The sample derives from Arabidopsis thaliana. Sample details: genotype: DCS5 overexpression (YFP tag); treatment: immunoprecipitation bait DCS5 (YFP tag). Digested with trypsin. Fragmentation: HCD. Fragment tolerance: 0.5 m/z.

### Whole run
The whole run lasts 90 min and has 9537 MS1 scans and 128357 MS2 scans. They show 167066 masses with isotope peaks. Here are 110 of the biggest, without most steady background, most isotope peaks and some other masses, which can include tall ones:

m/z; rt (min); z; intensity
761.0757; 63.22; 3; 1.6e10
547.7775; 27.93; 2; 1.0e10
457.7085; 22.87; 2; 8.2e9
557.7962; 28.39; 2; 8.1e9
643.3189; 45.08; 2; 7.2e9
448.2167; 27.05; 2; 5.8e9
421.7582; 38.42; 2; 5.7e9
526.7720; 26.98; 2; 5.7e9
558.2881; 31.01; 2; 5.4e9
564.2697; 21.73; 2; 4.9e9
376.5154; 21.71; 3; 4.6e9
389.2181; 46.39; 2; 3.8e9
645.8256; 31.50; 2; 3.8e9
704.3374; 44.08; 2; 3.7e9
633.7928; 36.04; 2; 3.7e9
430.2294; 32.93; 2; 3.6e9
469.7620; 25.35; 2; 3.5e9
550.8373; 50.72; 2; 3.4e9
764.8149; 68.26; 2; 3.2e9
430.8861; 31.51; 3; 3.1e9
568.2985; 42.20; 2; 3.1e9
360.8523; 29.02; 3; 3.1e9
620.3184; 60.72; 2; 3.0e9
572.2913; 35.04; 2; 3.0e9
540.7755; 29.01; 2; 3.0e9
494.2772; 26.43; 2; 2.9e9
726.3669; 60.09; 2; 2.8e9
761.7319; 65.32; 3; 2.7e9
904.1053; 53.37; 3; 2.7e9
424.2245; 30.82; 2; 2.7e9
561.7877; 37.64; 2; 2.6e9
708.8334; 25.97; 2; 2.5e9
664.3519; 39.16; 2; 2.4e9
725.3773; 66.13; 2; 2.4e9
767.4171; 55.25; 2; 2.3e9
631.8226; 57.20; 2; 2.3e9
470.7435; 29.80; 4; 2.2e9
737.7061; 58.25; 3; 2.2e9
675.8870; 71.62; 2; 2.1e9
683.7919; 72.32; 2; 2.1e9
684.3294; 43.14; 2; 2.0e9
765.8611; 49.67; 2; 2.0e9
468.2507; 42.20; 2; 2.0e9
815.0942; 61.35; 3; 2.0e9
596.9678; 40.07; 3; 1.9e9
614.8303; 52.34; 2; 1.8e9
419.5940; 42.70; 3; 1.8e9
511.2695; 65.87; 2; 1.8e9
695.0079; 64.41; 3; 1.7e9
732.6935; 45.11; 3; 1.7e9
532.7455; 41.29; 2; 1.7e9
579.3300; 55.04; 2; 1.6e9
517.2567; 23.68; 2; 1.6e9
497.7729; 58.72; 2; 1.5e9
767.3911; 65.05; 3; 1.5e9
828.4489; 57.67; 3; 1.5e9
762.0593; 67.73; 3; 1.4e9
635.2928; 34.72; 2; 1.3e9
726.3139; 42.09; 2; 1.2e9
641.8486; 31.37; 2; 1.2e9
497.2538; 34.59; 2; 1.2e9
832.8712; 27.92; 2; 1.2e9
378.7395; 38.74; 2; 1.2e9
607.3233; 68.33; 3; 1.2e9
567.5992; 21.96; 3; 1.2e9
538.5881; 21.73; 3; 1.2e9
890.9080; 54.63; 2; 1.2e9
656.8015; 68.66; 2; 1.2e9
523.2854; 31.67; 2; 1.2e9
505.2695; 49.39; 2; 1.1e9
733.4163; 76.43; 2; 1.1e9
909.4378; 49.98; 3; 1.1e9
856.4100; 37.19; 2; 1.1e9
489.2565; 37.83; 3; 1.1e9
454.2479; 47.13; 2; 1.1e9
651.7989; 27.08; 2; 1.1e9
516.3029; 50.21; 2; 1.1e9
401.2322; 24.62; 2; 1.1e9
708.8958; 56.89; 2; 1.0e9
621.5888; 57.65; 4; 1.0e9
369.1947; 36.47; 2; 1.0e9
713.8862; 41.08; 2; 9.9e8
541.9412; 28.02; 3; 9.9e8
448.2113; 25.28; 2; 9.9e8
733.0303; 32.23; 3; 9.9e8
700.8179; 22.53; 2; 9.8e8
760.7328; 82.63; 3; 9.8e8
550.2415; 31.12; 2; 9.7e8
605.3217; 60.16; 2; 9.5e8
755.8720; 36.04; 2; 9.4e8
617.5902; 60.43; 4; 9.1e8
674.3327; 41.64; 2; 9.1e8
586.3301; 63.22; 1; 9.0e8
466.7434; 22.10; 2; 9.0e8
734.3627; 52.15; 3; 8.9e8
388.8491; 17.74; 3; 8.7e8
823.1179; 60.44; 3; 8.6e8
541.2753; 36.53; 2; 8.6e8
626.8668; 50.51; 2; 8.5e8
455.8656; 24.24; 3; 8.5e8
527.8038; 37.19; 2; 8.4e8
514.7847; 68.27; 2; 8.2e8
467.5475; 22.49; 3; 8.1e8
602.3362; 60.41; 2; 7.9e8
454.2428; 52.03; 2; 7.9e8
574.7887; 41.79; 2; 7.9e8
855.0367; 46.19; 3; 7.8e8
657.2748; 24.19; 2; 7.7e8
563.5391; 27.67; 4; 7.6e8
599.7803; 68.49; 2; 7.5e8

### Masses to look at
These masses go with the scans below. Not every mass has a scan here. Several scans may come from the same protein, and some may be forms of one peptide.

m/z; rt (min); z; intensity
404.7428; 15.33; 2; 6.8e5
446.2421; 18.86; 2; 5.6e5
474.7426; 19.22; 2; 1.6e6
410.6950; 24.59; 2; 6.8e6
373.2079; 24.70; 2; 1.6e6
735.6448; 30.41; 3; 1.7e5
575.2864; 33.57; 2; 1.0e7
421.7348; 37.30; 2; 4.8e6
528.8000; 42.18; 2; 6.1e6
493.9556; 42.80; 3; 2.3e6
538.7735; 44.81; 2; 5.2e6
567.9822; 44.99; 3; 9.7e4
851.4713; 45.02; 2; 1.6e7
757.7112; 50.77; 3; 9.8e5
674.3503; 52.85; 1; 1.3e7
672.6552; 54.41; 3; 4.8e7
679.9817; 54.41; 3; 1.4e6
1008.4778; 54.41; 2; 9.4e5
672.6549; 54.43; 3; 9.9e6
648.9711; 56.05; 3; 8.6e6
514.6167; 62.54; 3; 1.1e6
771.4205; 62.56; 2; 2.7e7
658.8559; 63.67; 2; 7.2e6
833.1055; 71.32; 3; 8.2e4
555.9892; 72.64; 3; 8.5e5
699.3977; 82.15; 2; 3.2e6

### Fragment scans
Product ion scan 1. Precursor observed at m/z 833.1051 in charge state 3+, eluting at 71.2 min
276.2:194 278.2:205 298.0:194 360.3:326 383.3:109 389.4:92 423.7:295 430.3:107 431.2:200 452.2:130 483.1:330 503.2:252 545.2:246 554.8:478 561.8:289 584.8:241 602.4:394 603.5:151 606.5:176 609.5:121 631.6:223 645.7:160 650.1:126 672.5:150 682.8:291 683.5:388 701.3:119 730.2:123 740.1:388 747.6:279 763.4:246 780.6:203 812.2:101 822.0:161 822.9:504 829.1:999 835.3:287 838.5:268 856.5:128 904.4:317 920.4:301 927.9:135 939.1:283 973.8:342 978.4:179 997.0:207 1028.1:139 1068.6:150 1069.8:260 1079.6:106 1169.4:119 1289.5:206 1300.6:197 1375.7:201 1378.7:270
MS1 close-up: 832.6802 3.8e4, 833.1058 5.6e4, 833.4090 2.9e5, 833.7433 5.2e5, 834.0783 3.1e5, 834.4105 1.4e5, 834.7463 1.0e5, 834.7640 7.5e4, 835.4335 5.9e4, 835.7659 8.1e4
Proposed sequence: no confident match

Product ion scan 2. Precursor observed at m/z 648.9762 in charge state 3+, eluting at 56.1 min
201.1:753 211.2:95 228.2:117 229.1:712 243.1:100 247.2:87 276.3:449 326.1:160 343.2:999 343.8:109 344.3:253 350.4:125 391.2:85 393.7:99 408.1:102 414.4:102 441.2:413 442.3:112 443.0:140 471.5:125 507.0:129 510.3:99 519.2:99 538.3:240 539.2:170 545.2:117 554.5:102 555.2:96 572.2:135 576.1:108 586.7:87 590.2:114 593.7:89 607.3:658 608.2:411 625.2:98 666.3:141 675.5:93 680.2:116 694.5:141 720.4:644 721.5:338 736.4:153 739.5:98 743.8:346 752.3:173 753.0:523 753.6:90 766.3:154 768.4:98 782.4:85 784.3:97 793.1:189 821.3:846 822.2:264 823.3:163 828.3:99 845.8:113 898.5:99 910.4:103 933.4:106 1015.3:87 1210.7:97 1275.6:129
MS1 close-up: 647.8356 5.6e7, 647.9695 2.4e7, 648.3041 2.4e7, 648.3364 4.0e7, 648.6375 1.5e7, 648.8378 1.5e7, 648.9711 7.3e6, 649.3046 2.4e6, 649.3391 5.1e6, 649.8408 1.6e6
Proposed sequence: DLNVPLDDNQTITDDTR, 99%
From: Phosphoglycerate kinase 1, chloroplastic (PGK1, Q9LD57)
Annotation:
276.3	y2
391.2	y3
607.3	y5
720.4	y6
821.3	y7
752.3	y13++
229.1	b2
343.2	b3
211.2	b2-H2O
326.1	b3-NH3
201.1	a2
590.2	y5-NH3 or y10++
721.5	y6 isotope
822.2	y7 isotope

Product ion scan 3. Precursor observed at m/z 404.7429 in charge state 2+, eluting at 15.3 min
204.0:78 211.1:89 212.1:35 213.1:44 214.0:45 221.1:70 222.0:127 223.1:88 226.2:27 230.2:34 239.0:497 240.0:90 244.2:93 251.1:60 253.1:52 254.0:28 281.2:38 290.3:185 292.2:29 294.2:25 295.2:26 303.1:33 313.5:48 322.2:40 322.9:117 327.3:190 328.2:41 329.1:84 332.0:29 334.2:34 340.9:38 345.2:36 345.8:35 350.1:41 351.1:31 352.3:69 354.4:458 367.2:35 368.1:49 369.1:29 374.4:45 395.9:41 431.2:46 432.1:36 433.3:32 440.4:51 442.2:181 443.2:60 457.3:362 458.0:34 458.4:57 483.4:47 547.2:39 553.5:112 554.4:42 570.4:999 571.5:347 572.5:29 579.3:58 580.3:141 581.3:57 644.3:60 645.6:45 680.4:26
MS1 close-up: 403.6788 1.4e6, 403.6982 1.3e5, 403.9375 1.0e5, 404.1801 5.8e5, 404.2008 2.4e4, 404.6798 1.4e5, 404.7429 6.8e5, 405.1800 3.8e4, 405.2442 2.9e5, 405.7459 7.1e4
Proposed sequence: THLGRPK, 99%
From: Phosphoglycerate kinase 1, chloroplastic (PGK1, Q9LD57) (or a close relative)
Annotation:
244.2	y2
457.3	y4
570.4	y5
354.4	y6++
239.0	b2
352.3	b3
226.2	y2-H2O
553.5	y5-NH3
221.1	b2-H2O
334.2	b3-H2O
211.1	a2
554.4	y5-NH3 isotope
571.5	y5 isotope

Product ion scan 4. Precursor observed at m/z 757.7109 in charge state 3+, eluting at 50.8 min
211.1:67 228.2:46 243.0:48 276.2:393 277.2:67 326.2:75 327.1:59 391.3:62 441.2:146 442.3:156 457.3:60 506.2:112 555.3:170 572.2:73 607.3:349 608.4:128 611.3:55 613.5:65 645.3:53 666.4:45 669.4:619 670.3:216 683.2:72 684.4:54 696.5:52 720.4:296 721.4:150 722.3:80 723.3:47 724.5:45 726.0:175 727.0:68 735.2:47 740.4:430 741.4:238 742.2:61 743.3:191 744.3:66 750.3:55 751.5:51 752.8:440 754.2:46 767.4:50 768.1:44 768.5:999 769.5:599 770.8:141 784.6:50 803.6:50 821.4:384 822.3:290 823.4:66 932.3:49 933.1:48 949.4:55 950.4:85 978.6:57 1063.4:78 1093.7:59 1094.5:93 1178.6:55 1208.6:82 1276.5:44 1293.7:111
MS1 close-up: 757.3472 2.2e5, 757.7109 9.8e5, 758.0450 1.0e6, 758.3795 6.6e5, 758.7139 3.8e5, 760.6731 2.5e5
Against scan 2, this peptide measures about 326.20 Da heavier. The peaks in common include that scan's y2, y3, y5, y6 and y7. Moved by the same mass: that scan's b2 to 555.3 (b5 here), b3 to 669.4 (b6 here).
Proposed sequence: VRADLNVPLDDNQTITDDTR, 99%
From: Phosphoglycerate kinase 1, chloroplastic (PGK1, Q9LD57)
Annotation:
276.2	y2
391.3	y3
506.2	y4
607.3	y5
720.4	y6
821.4	y7
949.4	y8
1063.4	y9
1178.6	y10
1293.7	y11
752.8	y13++
442.3	b4
555.3	b5
669.4	b6
768.5	b7
978.6	b9
1093.7	b10
1208.6	b11
726.0	b13++
1276.5	y11-NH3
743.3	y13-H2O++
767.4	b14-H2O++
228.2	a2
608.4	y5 isotope
670.3	b6 isotope
721.4	y6 isotope
769.5	b7 isotope

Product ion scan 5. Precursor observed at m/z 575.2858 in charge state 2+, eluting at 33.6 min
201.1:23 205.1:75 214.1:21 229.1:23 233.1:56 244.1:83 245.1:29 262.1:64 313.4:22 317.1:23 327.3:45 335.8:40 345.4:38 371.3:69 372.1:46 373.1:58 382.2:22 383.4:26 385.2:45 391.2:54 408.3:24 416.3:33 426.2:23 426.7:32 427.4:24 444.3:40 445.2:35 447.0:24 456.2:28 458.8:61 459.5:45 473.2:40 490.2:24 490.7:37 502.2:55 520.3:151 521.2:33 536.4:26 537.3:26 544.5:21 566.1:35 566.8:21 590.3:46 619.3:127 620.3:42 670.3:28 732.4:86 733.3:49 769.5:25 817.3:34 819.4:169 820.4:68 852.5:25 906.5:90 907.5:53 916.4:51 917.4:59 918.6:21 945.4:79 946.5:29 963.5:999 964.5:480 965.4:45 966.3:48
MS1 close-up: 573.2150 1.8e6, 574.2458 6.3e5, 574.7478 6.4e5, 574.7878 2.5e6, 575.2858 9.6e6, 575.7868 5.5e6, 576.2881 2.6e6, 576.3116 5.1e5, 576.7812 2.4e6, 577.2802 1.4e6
Proposed sequence: SVGSSLVEEDK, 99%
From: Phosphoglycerate kinase 1, chloroplastic (PGK1, Q9LD57) (or a close relative)
Annotation:
262.1	y2
391.2	y3
520.3	y4
619.3	y5
732.4	y6
819.4	y7
906.5	y8
963.5	y9
244.1	b3
945.4	y9-H2O
521.2	y4 isotope
620.3	y5 isotope
733.3	y6 isotope
820.4	y7 isotope
907.5	y8 isotope
964.5	y9 isotope

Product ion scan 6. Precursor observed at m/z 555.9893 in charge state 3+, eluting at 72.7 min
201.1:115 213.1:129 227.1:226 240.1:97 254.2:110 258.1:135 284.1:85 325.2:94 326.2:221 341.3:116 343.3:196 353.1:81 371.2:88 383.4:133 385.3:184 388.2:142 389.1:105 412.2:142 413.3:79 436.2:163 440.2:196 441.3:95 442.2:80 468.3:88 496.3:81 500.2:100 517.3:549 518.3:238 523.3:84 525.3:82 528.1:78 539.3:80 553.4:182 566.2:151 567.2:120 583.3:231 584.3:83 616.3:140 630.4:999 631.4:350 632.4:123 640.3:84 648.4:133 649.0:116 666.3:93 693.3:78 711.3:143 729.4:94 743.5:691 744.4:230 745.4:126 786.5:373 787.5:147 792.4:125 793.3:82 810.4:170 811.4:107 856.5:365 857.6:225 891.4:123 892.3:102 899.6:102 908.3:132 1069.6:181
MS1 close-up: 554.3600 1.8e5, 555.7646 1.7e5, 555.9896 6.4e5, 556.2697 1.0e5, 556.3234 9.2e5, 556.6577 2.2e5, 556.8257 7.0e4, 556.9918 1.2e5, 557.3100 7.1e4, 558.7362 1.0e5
Proposed sequence: VASLPEGGVLLLENVR, 99%
From: Phosphoglycerate kinase 1, chloroplastic (PGK1, Q9LD57) (or a close relative)
Annotation:
388.2	y3
517.3	y4
630.4	y5
743.5	y6
856.5	y7
1069.6	y10
648.4	y12++
258.1	b3
468.3	b5
711.3	b8
810.4	b9
500.2	y4-NH3
240.1	b3-H2O
693.3	b8-H2O
792.4	b9-H2O
371.2	b4 or y3-NH3
518.3	y4 isotope
631.4	y5 isotope
744.4	y6 isotope
793.3	b9-H2O isotope
811.4	b9 isotope
857.6	y7 isotope

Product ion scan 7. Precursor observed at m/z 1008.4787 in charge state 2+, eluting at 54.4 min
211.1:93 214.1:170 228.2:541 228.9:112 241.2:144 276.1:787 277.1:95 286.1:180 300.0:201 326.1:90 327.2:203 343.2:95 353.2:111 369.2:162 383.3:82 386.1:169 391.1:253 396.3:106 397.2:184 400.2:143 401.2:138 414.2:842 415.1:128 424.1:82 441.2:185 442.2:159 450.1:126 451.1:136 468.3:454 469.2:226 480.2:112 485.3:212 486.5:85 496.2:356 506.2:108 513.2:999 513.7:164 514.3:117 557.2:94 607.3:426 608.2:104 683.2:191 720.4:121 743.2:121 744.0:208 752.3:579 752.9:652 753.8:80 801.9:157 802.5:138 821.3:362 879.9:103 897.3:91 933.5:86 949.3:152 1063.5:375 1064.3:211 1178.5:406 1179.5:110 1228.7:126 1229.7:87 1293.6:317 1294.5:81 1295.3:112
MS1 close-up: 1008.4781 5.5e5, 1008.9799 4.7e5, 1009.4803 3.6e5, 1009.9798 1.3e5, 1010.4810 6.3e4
Relative to scan 2, this peptide measures about 71.04 Da heavier. Shared peaks include scan 2's y2, y3, y5, y6, y7 and y13++. Shifted by that mass: that scan's b2 to 300.0 (b3 here), b3 to 414.2 (b4 here).
Proposed sequence: ADLNVPLDDNQTITDDTR, 99%
From: Phosphoglycerate kinase 1, chloroplastic (PGK1, Q9LD57)
Annotation:
276.1	y2
391.1	y3
506.2	y4
607.3	y5
720.4	y6
821.3	y7
949.3	y8
1063.5	y9
1178.5	y10
1293.6	y11
752.3	y13++
801.9	y14++
300.0	b3
414.2	b4
513.2	b5
397.2	b4-NH3
496.2	b5-NH3
386.1	a4
485.3	a5
415.1	b4 isotope
608.2	y5 isotope
1064.3	y9 isotope
1179.5	y10 isotope
1294.5	y11 isotope

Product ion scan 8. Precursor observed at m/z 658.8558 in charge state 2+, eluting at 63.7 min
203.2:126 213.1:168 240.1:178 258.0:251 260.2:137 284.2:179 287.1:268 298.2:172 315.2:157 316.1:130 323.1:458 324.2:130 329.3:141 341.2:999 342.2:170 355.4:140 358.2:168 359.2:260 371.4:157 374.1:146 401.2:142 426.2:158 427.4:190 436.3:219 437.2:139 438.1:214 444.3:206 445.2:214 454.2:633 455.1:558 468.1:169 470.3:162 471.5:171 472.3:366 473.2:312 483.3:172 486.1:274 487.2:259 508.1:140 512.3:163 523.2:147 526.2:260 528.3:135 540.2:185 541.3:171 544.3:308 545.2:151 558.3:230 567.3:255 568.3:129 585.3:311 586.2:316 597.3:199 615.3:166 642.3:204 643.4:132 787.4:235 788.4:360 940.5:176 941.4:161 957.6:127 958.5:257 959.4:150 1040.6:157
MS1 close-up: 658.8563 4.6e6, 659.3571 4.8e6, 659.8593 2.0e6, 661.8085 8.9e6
Proposed sequence: GVTTIIGGGDSVAAV, 95%
From: Phosphoglycerate kinase 1, chloroplastic (PGK1, Q9LD57) (or a close relative)
Annotation:
260.2	y3
258.0	b3
472.3	b5
585.3	b6
642.3	b7
240.1	b3-H2O
454.2	b5-H2O
567.3	b6-H2O
444.3	a5
341.2	y4-H2O or b4-H2O
359.2	y4 or b4
940.5	b11-H2O or y11-H2O
958.5	y11 or b11
568.3	b6-H2O isotope

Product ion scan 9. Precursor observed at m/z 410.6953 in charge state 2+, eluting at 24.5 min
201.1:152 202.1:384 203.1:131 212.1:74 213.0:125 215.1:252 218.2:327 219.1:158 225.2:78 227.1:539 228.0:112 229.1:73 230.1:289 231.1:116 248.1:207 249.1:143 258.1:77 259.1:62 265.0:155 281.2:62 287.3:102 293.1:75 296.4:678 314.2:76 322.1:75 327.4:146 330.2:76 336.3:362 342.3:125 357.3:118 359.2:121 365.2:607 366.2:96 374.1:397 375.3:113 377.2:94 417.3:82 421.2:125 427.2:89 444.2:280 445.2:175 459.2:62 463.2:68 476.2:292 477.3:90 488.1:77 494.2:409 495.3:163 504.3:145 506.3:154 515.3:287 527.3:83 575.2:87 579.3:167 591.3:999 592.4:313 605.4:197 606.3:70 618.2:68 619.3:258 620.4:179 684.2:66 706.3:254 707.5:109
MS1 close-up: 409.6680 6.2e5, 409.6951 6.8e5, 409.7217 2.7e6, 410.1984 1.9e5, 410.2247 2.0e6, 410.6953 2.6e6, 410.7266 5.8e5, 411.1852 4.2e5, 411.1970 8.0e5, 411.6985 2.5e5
Proposed sequence: NDPEFAK, 95%
From: Phosphoglycerate kinase 1, chloroplastic (PGK1, Q9LD57) (or a close relative)
Annotation:
218.2	y2
365.2	y3
494.2	y4
591.3	y5
296.4	y5++
706.3	y6
230.1	b2
476.2	y4-H2O
212.1	b2-H2O
213.0	b2-NH3
202.1	a2
366.2	y3 isotope
477.3	y4-H2O isotope
495.3	y4 isotope
592.4	y5 isotope
707.5	y6 isotope

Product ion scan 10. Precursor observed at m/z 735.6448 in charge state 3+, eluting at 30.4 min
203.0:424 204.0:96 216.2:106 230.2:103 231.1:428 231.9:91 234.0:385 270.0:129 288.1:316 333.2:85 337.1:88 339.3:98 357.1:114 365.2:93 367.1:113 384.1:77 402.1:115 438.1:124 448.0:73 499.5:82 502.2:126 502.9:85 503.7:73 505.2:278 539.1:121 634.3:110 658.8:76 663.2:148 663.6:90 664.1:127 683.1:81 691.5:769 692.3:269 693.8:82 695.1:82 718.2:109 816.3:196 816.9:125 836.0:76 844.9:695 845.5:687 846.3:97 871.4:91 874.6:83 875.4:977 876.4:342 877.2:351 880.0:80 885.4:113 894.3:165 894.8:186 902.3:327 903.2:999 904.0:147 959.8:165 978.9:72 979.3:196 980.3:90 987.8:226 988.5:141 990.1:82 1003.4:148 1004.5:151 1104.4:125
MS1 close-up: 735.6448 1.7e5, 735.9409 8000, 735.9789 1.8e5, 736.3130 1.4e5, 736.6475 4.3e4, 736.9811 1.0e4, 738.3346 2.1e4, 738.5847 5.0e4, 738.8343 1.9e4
Proposed sequence: DDGNN(+0.98)GYSGGYTKPSGEGDVSK, 70%
From: RGG repeats nuclear RNA binding protein A (RGGA, O23523), if the peptide is right
Annotation:
234.0	y2
333.2	y3
448.0	y4
505.2	y5
875.4	y9
438.1	y9++
1003.4	y10
502.2	y10++
1104.4	y11
663.2	y13++
816.3	y16++
844.9	y17++
902.3	y18++
959.8	y19++
987.8	y20++
231.1	b2
288.1	b3
402.1	b4
836.0	y17-H2O++
978.9	y20-H2O++
270.0	b3-H2O
384.1	b4-H2O
203.0	a2
634.3	y6 or y12++
691.5	y14++ or y7
876.4	y9 isotope

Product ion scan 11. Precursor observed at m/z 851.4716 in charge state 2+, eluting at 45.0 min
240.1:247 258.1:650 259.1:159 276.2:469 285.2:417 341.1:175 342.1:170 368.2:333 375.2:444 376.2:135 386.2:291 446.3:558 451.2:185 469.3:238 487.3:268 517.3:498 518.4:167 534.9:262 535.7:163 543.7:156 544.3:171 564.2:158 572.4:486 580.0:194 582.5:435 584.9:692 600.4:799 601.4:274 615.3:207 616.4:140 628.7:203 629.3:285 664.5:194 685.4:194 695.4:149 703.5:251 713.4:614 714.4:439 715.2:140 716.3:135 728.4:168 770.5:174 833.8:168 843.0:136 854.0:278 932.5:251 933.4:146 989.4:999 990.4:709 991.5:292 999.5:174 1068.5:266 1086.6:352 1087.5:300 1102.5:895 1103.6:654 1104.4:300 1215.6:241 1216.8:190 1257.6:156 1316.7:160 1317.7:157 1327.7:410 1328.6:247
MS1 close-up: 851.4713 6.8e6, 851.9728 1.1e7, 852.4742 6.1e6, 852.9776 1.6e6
Proposed sequence: KGVTTIIGGGDSVAAVEK, 99%
From: Phosphoglycerate kinase 1, chloroplastic (PGK1, Q9LD57) (or a close relative)
Annotation:
276.2	y2
375.2	y3
446.3	y4
517.3	y5
616.4	y6
703.5	y7
932.5	y10
989.4	y11
1102.5	y12
1215.6	y13
1316.7	y14
285.2	b3
386.2	b4
487.3	b5
600.4	b6
713.4	b7
770.5	b8
999.5	b11
1086.6	b12
1327.7	b15
664.5	b15++
258.1	y2-H2O
368.2	b4-H2O
469.3	b5-H2O
695.4	b7-H2O
1068.5	b12-H2O
572.4	a6
685.4	y7-H2O or a7
376.2	y3 isotope
518.4	y5 isotope
601.4	b6 isotope
933.4	y10 isotope
990.4	y11 isotope
1087.5	b12 isotope
1103.6	y12 isotope
1216.8	y13 isotope
1317.7	y14 isotope
1328.6	b15 isotope

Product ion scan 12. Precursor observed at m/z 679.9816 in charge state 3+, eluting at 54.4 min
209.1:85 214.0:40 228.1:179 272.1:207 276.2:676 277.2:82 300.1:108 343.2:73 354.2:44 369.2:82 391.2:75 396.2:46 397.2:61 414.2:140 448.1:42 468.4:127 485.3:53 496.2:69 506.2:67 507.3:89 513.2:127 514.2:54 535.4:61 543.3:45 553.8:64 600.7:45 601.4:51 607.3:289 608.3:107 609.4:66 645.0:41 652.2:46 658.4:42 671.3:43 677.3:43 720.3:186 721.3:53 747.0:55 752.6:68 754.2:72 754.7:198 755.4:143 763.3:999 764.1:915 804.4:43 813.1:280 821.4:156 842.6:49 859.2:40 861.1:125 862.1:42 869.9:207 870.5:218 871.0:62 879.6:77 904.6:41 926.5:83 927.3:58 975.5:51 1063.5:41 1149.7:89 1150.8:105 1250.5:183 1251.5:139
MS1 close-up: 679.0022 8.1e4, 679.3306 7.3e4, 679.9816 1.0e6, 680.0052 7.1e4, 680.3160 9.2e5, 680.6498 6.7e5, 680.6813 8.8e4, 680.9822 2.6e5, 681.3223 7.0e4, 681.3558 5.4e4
Compared with scan 7, this peptide measures about 21.98 Da heavier. Shared peaks include scan 7's b5, y2, y3, y4, y5, y6, y7 and y9. Moved by the same mass, divided by the ion's charge: scan 7's y13++ to 763.3, y14++ to 813.1.
Proposed sequence: ADLNVPLDDNQTITDDTR, carrying a sodium ion in place of a proton (+21.982 Da) at an undetermined site, 90%
From: Phosphoglycerate kinase 1, chloroplastic (PGK1, Q9LD57)
Annotation:
276.2	y2
391.2	y3
506.2	y4
607.3	y5
720.3	y6
821.4	y7
1063.5	y9
658.4	y11++
763.3	y13++
813.1	y14++
869.9	y15++
926.5	y16++
300.1	b3
414.2	b4
513.2	b5
975.5	b9
861.1	y15-H2O++
396.2	b4-H2O
397.2	b4-NH3
496.2	b5-NH3
272.1	a3
485.3	a5
514.2	b5 isotope
608.3	y5 isotope
721.3	y6 isotope

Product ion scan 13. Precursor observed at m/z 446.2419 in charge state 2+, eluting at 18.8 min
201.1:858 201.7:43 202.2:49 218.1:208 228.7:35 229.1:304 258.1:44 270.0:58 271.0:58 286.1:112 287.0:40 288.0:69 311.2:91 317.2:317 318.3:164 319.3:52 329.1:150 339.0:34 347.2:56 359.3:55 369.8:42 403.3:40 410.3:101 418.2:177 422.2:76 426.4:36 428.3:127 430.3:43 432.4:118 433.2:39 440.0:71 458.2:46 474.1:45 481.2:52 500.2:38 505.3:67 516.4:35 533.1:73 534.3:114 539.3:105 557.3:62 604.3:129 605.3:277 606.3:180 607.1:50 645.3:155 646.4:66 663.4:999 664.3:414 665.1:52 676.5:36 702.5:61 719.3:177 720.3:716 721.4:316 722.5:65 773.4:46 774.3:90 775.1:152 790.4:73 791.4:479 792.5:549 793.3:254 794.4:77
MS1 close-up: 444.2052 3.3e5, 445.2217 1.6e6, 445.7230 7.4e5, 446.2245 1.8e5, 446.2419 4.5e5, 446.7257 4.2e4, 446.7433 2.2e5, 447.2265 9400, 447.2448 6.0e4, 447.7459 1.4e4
Proposed sequence: VEGTSTVAK, 99%
From: ATP-dependent Clp protease ATP-binding subunit CLPT1, chloroplastic (CLPT1, Q93WL3)
Annotation:
218.1	y2
317.2	y3
418.2	y4
505.3	y5
606.3	y6
663.4	y7
792.5	y8
229.1	b2
286.1	b3
645.3	y7-H2O
774.3	y8-H2O
557.3	b6-H2O
201.1	a2
258.1	a3
664.3	y7 isotope
793.3	y8 isotope

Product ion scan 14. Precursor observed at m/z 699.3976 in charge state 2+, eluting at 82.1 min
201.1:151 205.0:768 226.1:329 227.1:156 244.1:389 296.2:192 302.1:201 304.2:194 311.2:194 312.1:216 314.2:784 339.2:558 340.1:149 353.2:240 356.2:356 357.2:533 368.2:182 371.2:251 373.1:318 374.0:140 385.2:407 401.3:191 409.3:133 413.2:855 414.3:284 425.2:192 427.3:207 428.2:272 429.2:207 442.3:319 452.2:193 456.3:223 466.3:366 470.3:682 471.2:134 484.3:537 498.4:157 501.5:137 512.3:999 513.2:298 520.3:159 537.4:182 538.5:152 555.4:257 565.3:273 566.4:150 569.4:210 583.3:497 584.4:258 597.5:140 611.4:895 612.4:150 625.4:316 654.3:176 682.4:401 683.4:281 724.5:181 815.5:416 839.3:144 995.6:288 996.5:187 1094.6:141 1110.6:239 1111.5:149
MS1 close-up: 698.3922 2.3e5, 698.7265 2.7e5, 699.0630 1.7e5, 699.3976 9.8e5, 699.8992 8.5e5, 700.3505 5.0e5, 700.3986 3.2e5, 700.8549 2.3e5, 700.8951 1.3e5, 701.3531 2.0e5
Proposed sequence: GVSLLLPTDVVVAD, 99%
From: Phosphoglycerate kinase 1, chloroplastic (PGK1, Q9LD57)
Annotation:
205.0	y2
304.2	y3
815.5	y8
244.1	b3
357.2	b4
470.3	b5
583.3	b6
995.6	b10
1094.6	b11
226.1	b3-H2O
339.2	b4-H2O
452.2	b5-H2O
565.3	b6-H2O
442.3	a5
555.4	a6
471.2	b5 isotope
996.5	b10 isotope

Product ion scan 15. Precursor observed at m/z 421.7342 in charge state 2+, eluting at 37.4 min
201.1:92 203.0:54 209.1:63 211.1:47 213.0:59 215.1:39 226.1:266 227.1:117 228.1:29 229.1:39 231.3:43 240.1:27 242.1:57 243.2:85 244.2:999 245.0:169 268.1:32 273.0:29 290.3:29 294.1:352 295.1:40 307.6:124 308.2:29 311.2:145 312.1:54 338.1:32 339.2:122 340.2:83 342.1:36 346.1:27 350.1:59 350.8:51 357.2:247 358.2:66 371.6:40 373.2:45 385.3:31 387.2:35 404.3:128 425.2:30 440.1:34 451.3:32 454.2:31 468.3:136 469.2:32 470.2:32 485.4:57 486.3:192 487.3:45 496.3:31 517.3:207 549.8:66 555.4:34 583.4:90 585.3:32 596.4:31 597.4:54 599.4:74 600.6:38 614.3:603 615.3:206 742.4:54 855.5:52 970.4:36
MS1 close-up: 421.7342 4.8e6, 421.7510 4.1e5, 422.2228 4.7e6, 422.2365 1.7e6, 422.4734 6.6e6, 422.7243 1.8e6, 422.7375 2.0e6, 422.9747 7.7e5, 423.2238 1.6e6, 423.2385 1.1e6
Proposed sequence: ENIEIPK, 55%
From: Fructose-1,6-bisphosphatase 1, chloroplastic (CFBP1, P25851), if the peptide is right
Annotation:
486.3	y4
339.2	b3-H2O
226.1	b2-H2O or y2-H2O
244.2	y2 or b2
357.2	b3 or y3
468.3	y4-H2O or b4-H2O
487.3	y4 isotope

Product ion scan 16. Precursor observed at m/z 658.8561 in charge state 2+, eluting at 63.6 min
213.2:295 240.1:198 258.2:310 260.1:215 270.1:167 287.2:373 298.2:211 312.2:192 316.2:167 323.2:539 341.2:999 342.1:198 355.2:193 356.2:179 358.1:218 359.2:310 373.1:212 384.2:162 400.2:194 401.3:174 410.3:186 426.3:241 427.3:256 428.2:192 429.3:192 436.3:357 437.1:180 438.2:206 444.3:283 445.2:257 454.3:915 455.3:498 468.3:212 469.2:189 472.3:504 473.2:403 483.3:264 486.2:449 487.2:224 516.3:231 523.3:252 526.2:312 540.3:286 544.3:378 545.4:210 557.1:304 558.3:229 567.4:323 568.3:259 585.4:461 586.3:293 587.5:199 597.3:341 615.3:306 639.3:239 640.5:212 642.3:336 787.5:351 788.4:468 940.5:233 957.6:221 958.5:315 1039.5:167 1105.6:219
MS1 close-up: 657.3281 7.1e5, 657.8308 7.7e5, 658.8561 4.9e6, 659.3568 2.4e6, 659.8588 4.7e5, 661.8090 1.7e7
Same precursor as scan 8 and at about the same time. Shared peaks include that scan's b3, b5, b6, b7 and y3.
Proposed sequence: GVTTIIGGGDSVAAV, 98%
From: Phosphoglycerate kinase 1, chloroplastic (PGK1, Q9LD57) (or a close relative)
Annotation:
260.1	y3
958.5	y11
258.2	b3
472.3	b5
585.4	b6
642.3	b7
240.1	b3-H2O
454.3	b5-H2O
567.4	b6-H2O
1039.5	b12-H2O
444.3	a5
341.2	b4-H2O or y4-H2O
359.2	y4 or b4
940.5	b11-H2O or y11-H2O

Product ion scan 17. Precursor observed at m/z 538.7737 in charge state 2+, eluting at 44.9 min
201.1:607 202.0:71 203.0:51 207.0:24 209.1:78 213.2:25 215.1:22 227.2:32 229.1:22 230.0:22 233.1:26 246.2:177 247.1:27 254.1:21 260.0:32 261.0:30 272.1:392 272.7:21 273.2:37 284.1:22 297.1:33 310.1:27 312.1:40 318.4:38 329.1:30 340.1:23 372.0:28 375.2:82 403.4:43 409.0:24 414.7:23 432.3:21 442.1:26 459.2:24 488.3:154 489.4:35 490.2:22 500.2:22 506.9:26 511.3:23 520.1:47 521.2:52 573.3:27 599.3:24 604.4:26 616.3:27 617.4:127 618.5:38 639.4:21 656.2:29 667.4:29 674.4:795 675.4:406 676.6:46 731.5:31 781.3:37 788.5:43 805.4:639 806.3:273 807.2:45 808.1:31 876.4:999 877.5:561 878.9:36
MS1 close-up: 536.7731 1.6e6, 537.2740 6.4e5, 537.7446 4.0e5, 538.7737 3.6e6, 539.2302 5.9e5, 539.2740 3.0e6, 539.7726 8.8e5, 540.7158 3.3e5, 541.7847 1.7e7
Proposed sequence: SLAMGELEAR, 99%
From: ATP-dependent Clp protease ATP-binding subunit CLPT1, chloroplastic (CLPT1, Q93WL3)
Annotation:
246.2	y2
375.2	y3
488.3	y4
617.4	y5
674.4	y6
805.4	y7
876.4	y8
201.1	b2
272.1	b3
599.3	y5-H2O
254.1	b3-H2O
442.1	b5-H2O
489.4	y4 isotope
618.5	y5 isotope
675.4	y6 isotope
806.3	y7 isotope
877.5	y8 isotope

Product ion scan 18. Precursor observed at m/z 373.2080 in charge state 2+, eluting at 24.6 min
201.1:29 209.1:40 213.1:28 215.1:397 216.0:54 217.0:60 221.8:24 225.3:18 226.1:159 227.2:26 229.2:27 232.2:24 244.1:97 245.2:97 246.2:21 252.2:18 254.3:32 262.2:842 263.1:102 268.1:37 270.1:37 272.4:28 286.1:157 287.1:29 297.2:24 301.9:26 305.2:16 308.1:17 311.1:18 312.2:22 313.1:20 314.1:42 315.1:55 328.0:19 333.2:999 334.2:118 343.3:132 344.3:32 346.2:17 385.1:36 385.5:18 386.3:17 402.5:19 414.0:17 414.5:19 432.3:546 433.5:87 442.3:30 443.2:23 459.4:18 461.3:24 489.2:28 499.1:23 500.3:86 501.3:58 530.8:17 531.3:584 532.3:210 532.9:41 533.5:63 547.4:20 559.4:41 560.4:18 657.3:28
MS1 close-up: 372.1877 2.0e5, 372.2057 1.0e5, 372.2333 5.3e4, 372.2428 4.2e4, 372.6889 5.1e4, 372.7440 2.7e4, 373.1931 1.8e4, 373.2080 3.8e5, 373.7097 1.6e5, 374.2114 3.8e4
Proposed sequence: DVVVADK, 90%
From: Phosphoglycerate kinase 1, chloroplastic (PGK1, Q9LD57)
Annotation:
262.2	y2
333.2	y3
432.3	y4
531.3	y5
215.1	b2
314.1	b3
244.1	y2-H2O
286.1	a3
433.5	y4 isotope
532.3	y5 isotope

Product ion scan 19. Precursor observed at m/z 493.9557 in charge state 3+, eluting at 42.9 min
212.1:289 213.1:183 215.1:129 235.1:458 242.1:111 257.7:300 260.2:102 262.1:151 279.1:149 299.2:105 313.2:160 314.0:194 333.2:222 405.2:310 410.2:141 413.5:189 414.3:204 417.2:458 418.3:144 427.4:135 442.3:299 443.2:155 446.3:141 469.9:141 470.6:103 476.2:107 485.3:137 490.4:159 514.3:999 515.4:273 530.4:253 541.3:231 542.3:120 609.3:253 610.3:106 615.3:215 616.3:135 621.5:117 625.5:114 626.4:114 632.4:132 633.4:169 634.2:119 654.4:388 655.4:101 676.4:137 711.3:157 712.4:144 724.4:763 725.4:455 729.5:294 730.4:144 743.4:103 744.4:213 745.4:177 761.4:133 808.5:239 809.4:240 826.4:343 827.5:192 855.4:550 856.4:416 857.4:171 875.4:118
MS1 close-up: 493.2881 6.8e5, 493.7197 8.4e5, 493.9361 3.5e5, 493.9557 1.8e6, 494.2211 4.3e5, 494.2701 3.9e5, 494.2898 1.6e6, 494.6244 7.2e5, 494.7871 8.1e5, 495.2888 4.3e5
Proposed sequence: VIKEAIPNTPLER, 99%
From: Large ribosomal subunit protein uL14c (rpl14, P56792)
Annotation:
417.2	y3
514.3	y4
257.7	y4++
615.3	y5
826.4	y7
541.3	b5
654.4	b6
442.3	a4
418.3	y3 isotope
515.4	y4 isotope
655.4	b6 isotope
827.5	y7 isotope

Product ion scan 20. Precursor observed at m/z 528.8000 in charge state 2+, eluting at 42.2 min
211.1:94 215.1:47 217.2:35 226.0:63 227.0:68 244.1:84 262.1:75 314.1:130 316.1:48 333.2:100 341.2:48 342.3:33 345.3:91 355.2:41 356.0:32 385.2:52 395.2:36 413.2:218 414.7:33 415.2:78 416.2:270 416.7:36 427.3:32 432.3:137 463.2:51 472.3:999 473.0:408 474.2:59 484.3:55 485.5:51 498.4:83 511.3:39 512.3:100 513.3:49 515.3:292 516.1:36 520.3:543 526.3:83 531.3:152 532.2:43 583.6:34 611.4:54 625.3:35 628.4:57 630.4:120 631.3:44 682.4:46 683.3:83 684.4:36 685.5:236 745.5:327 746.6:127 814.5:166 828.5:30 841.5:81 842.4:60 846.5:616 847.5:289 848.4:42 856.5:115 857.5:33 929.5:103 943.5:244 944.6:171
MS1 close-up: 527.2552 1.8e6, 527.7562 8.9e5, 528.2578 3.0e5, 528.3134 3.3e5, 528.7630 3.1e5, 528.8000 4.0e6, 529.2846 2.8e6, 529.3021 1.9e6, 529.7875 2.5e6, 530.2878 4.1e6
Relative to scan 18, the neutral mass is about 311.18 Da heavier. The peaks in common include scan 18's y2, y3, y4 and y5. Moved by the same mass: that scan's b2 to 526.3 (b5 here), b3 to 625.3 (b6 here).
Proposed sequence: LPTDVVVADK, 99%
From: Phosphoglycerate kinase 1, chloroplastic (PGK1, Q9LD57)
Annotation:
262.1	y2
333.2	y3
432.3	y4
531.3	y5
630.4	y6
745.5	y7
846.5	y8
943.5	y9
472.3	y9++
211.1	b2
427.3	b4
526.3	b5
625.3	b6
244.1	y2-H2O
316.1	y3-NH3
828.5	y8-H2O
520.3	precursor-H2O++
532.2	y5 isotope
631.3	y6 isotope
746.6	y7 isotope
847.5	y8 isotope
944.6	y9 isotope

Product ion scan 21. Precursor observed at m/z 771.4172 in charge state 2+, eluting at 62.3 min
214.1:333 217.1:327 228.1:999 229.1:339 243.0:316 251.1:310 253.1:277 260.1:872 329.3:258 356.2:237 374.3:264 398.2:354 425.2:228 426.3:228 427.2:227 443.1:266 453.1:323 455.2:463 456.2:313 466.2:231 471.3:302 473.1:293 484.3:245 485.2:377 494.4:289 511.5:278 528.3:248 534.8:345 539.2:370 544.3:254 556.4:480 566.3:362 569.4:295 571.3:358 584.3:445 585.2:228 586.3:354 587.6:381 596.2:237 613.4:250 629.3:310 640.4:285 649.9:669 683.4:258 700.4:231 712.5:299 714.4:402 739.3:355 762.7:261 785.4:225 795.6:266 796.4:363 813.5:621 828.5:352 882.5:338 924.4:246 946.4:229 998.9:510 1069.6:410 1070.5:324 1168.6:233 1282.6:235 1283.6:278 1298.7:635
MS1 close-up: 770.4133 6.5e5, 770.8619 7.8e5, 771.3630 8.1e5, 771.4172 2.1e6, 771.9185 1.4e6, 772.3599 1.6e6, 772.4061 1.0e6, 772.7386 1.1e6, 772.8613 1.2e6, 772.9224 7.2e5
Proposed sequence: AGISNLTGVQGAVNIQ, 98%
From: Fructose-1,6-bisphosphatase 1, chloroplastic (CFBP1, P25851)
Annotation:
260.1	y2
374.3	y3
544.3	y5
828.5	y8
329.3	b4
443.1	b5
556.4	b6
714.4	b8
813.5	b9
1069.6	b12
1168.6	b13
356.2	y3-H2O
455.2	y4-H2O
425.2	b5-H2O
426.3	b5-NH3
640.4	b7-NH3
795.6	b9-H2O
924.4	b10-NH3
214.1	a3
528.3	a6
762.7	precursor-H2O++
1070.5	b12 isotope

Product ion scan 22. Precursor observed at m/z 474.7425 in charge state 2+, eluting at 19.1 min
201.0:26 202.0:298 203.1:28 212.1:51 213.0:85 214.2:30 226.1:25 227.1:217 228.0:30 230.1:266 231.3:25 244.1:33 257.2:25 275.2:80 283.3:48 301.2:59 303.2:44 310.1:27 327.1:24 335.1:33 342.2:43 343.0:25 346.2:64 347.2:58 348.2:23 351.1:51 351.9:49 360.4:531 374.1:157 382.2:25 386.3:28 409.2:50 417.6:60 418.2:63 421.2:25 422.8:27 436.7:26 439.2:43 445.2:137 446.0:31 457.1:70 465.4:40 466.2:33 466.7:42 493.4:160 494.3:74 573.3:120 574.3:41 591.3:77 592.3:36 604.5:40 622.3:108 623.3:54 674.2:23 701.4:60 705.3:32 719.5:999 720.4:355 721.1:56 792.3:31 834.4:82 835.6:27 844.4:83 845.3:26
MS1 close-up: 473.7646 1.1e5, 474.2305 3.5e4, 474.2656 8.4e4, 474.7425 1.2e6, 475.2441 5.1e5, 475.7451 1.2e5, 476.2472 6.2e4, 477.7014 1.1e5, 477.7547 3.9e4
Against scan 9, the neutral mass is about 128.09 Da heavier. Recurring here: scan 9's b2. Shifted by that mass, divided by the ion's charge: scan 9's y2 to 346.2 (y3 here), y3 to 493.4 (y4 here), y4 to 622.3 (y5 here), y5 to 719.5 (y6 here), y5++ to 360.4 (y6++ here).
Proposed sequence: NDPEFAKK, 95%
From: Phosphoglycerate kinase 1, chloroplastic (PGK1, Q9LD57) (or a close relative)
Annotation:
275.2	y2
346.2	y3
493.4	y4
622.3	y5
719.5	y6
360.4	y6++
834.4	y7
230.1	b2
327.1	b3
257.2	y2-H2O
701.4	y6-H2O
212.1	b2-H2O
213.0	b2-NH3
310.1	b3-NH3
439.2	b4-NH3
202.0	a2
623.3	y5 isotope
720.4	y6 isotope

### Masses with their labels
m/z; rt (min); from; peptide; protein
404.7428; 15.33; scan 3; THLGRPK; PGK1 (or a close relative)
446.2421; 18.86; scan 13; VEGTSTVAK; CLPT1
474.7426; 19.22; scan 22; NDPEFAKK; PGK1 (or a close relative)
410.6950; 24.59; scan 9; NDPEFAK; PGK1 (or a close relative)
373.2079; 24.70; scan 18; DVVVADK; PGK1
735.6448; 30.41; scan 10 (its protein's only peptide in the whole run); DDGNN(+0.98)GYSGGYTKPSGEGDVSK (uncertain); RGGA, if the peptide is right (rests on one peptide)
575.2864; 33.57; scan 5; SVGSSLVEEDK; PGK1 (or a close relative)
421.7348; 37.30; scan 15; ENIEIPK (uncertain); CFBP1, if the peptide is right
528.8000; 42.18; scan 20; LPTDVVVADK; PGK1
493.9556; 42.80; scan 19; VIKEAIPNTPLER; rpl14
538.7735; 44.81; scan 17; SLAMGELEAR; CLPT1
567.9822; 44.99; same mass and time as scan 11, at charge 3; KGVTTIIGGGDSVAAVEK; PGK1 (or a close relative)
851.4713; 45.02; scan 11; KGVTTIIGGGDSVAAVEK; PGK1 (or a close relative)
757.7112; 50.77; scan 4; VRADLNVPLDDNQTITDDTR; PGK1
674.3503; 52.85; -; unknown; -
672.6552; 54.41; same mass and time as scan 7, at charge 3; ADLNVPLDDNQTITDDTR; PGK1
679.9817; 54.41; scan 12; ADLNVPLDDNQTITDDTR with a sodium ion in place of a proton (+21.982 Da) (unlocalised); PGK1
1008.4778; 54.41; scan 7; ADLNVPLDDNQTITDDTR; PGK1
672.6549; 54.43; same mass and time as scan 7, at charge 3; ADLNVPLDDNQTITDDTR; PGK1
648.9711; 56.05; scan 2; DLNVPLDDNQTITDDTR; PGK1
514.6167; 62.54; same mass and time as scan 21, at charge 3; AGISNLTGVQGAVNIQ; CFBP1
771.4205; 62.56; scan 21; AGISNLTGVQGAVNIQ; CFBP1
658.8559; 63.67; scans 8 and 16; GVTTIIGGGDSVAAV; PGK1 (or a close relative)
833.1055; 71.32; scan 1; unknown; -
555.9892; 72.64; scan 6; VASLPEGGVLLLENVR; PGK1 (or a close relative)
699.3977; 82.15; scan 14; GVSLLLPTDVVVAD; PGK1

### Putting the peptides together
- Scans 2, 3, 4, 5, 6, 7, 8, 9, 11, 12, 14, 16, 18, 20 and 22: 13 peptides of Phosphoglycerate kinase 1, chloroplastic (PGK1, Q9LD57). These scans cover residues 97-116, 138-144, 182-197, 205-212, 312-322, 337-351 and 424-441 of its 481 residues. 7 of the peptides could also come from a close relative.
- Scans 13 and 17: 2 peptides of ATP-dependent Clp protease ATP-binding subunit CLPT1, chloroplastic (CLPT1, Q93WL3). These scans cover residues 93-102 and 120-128 of its 238 residues.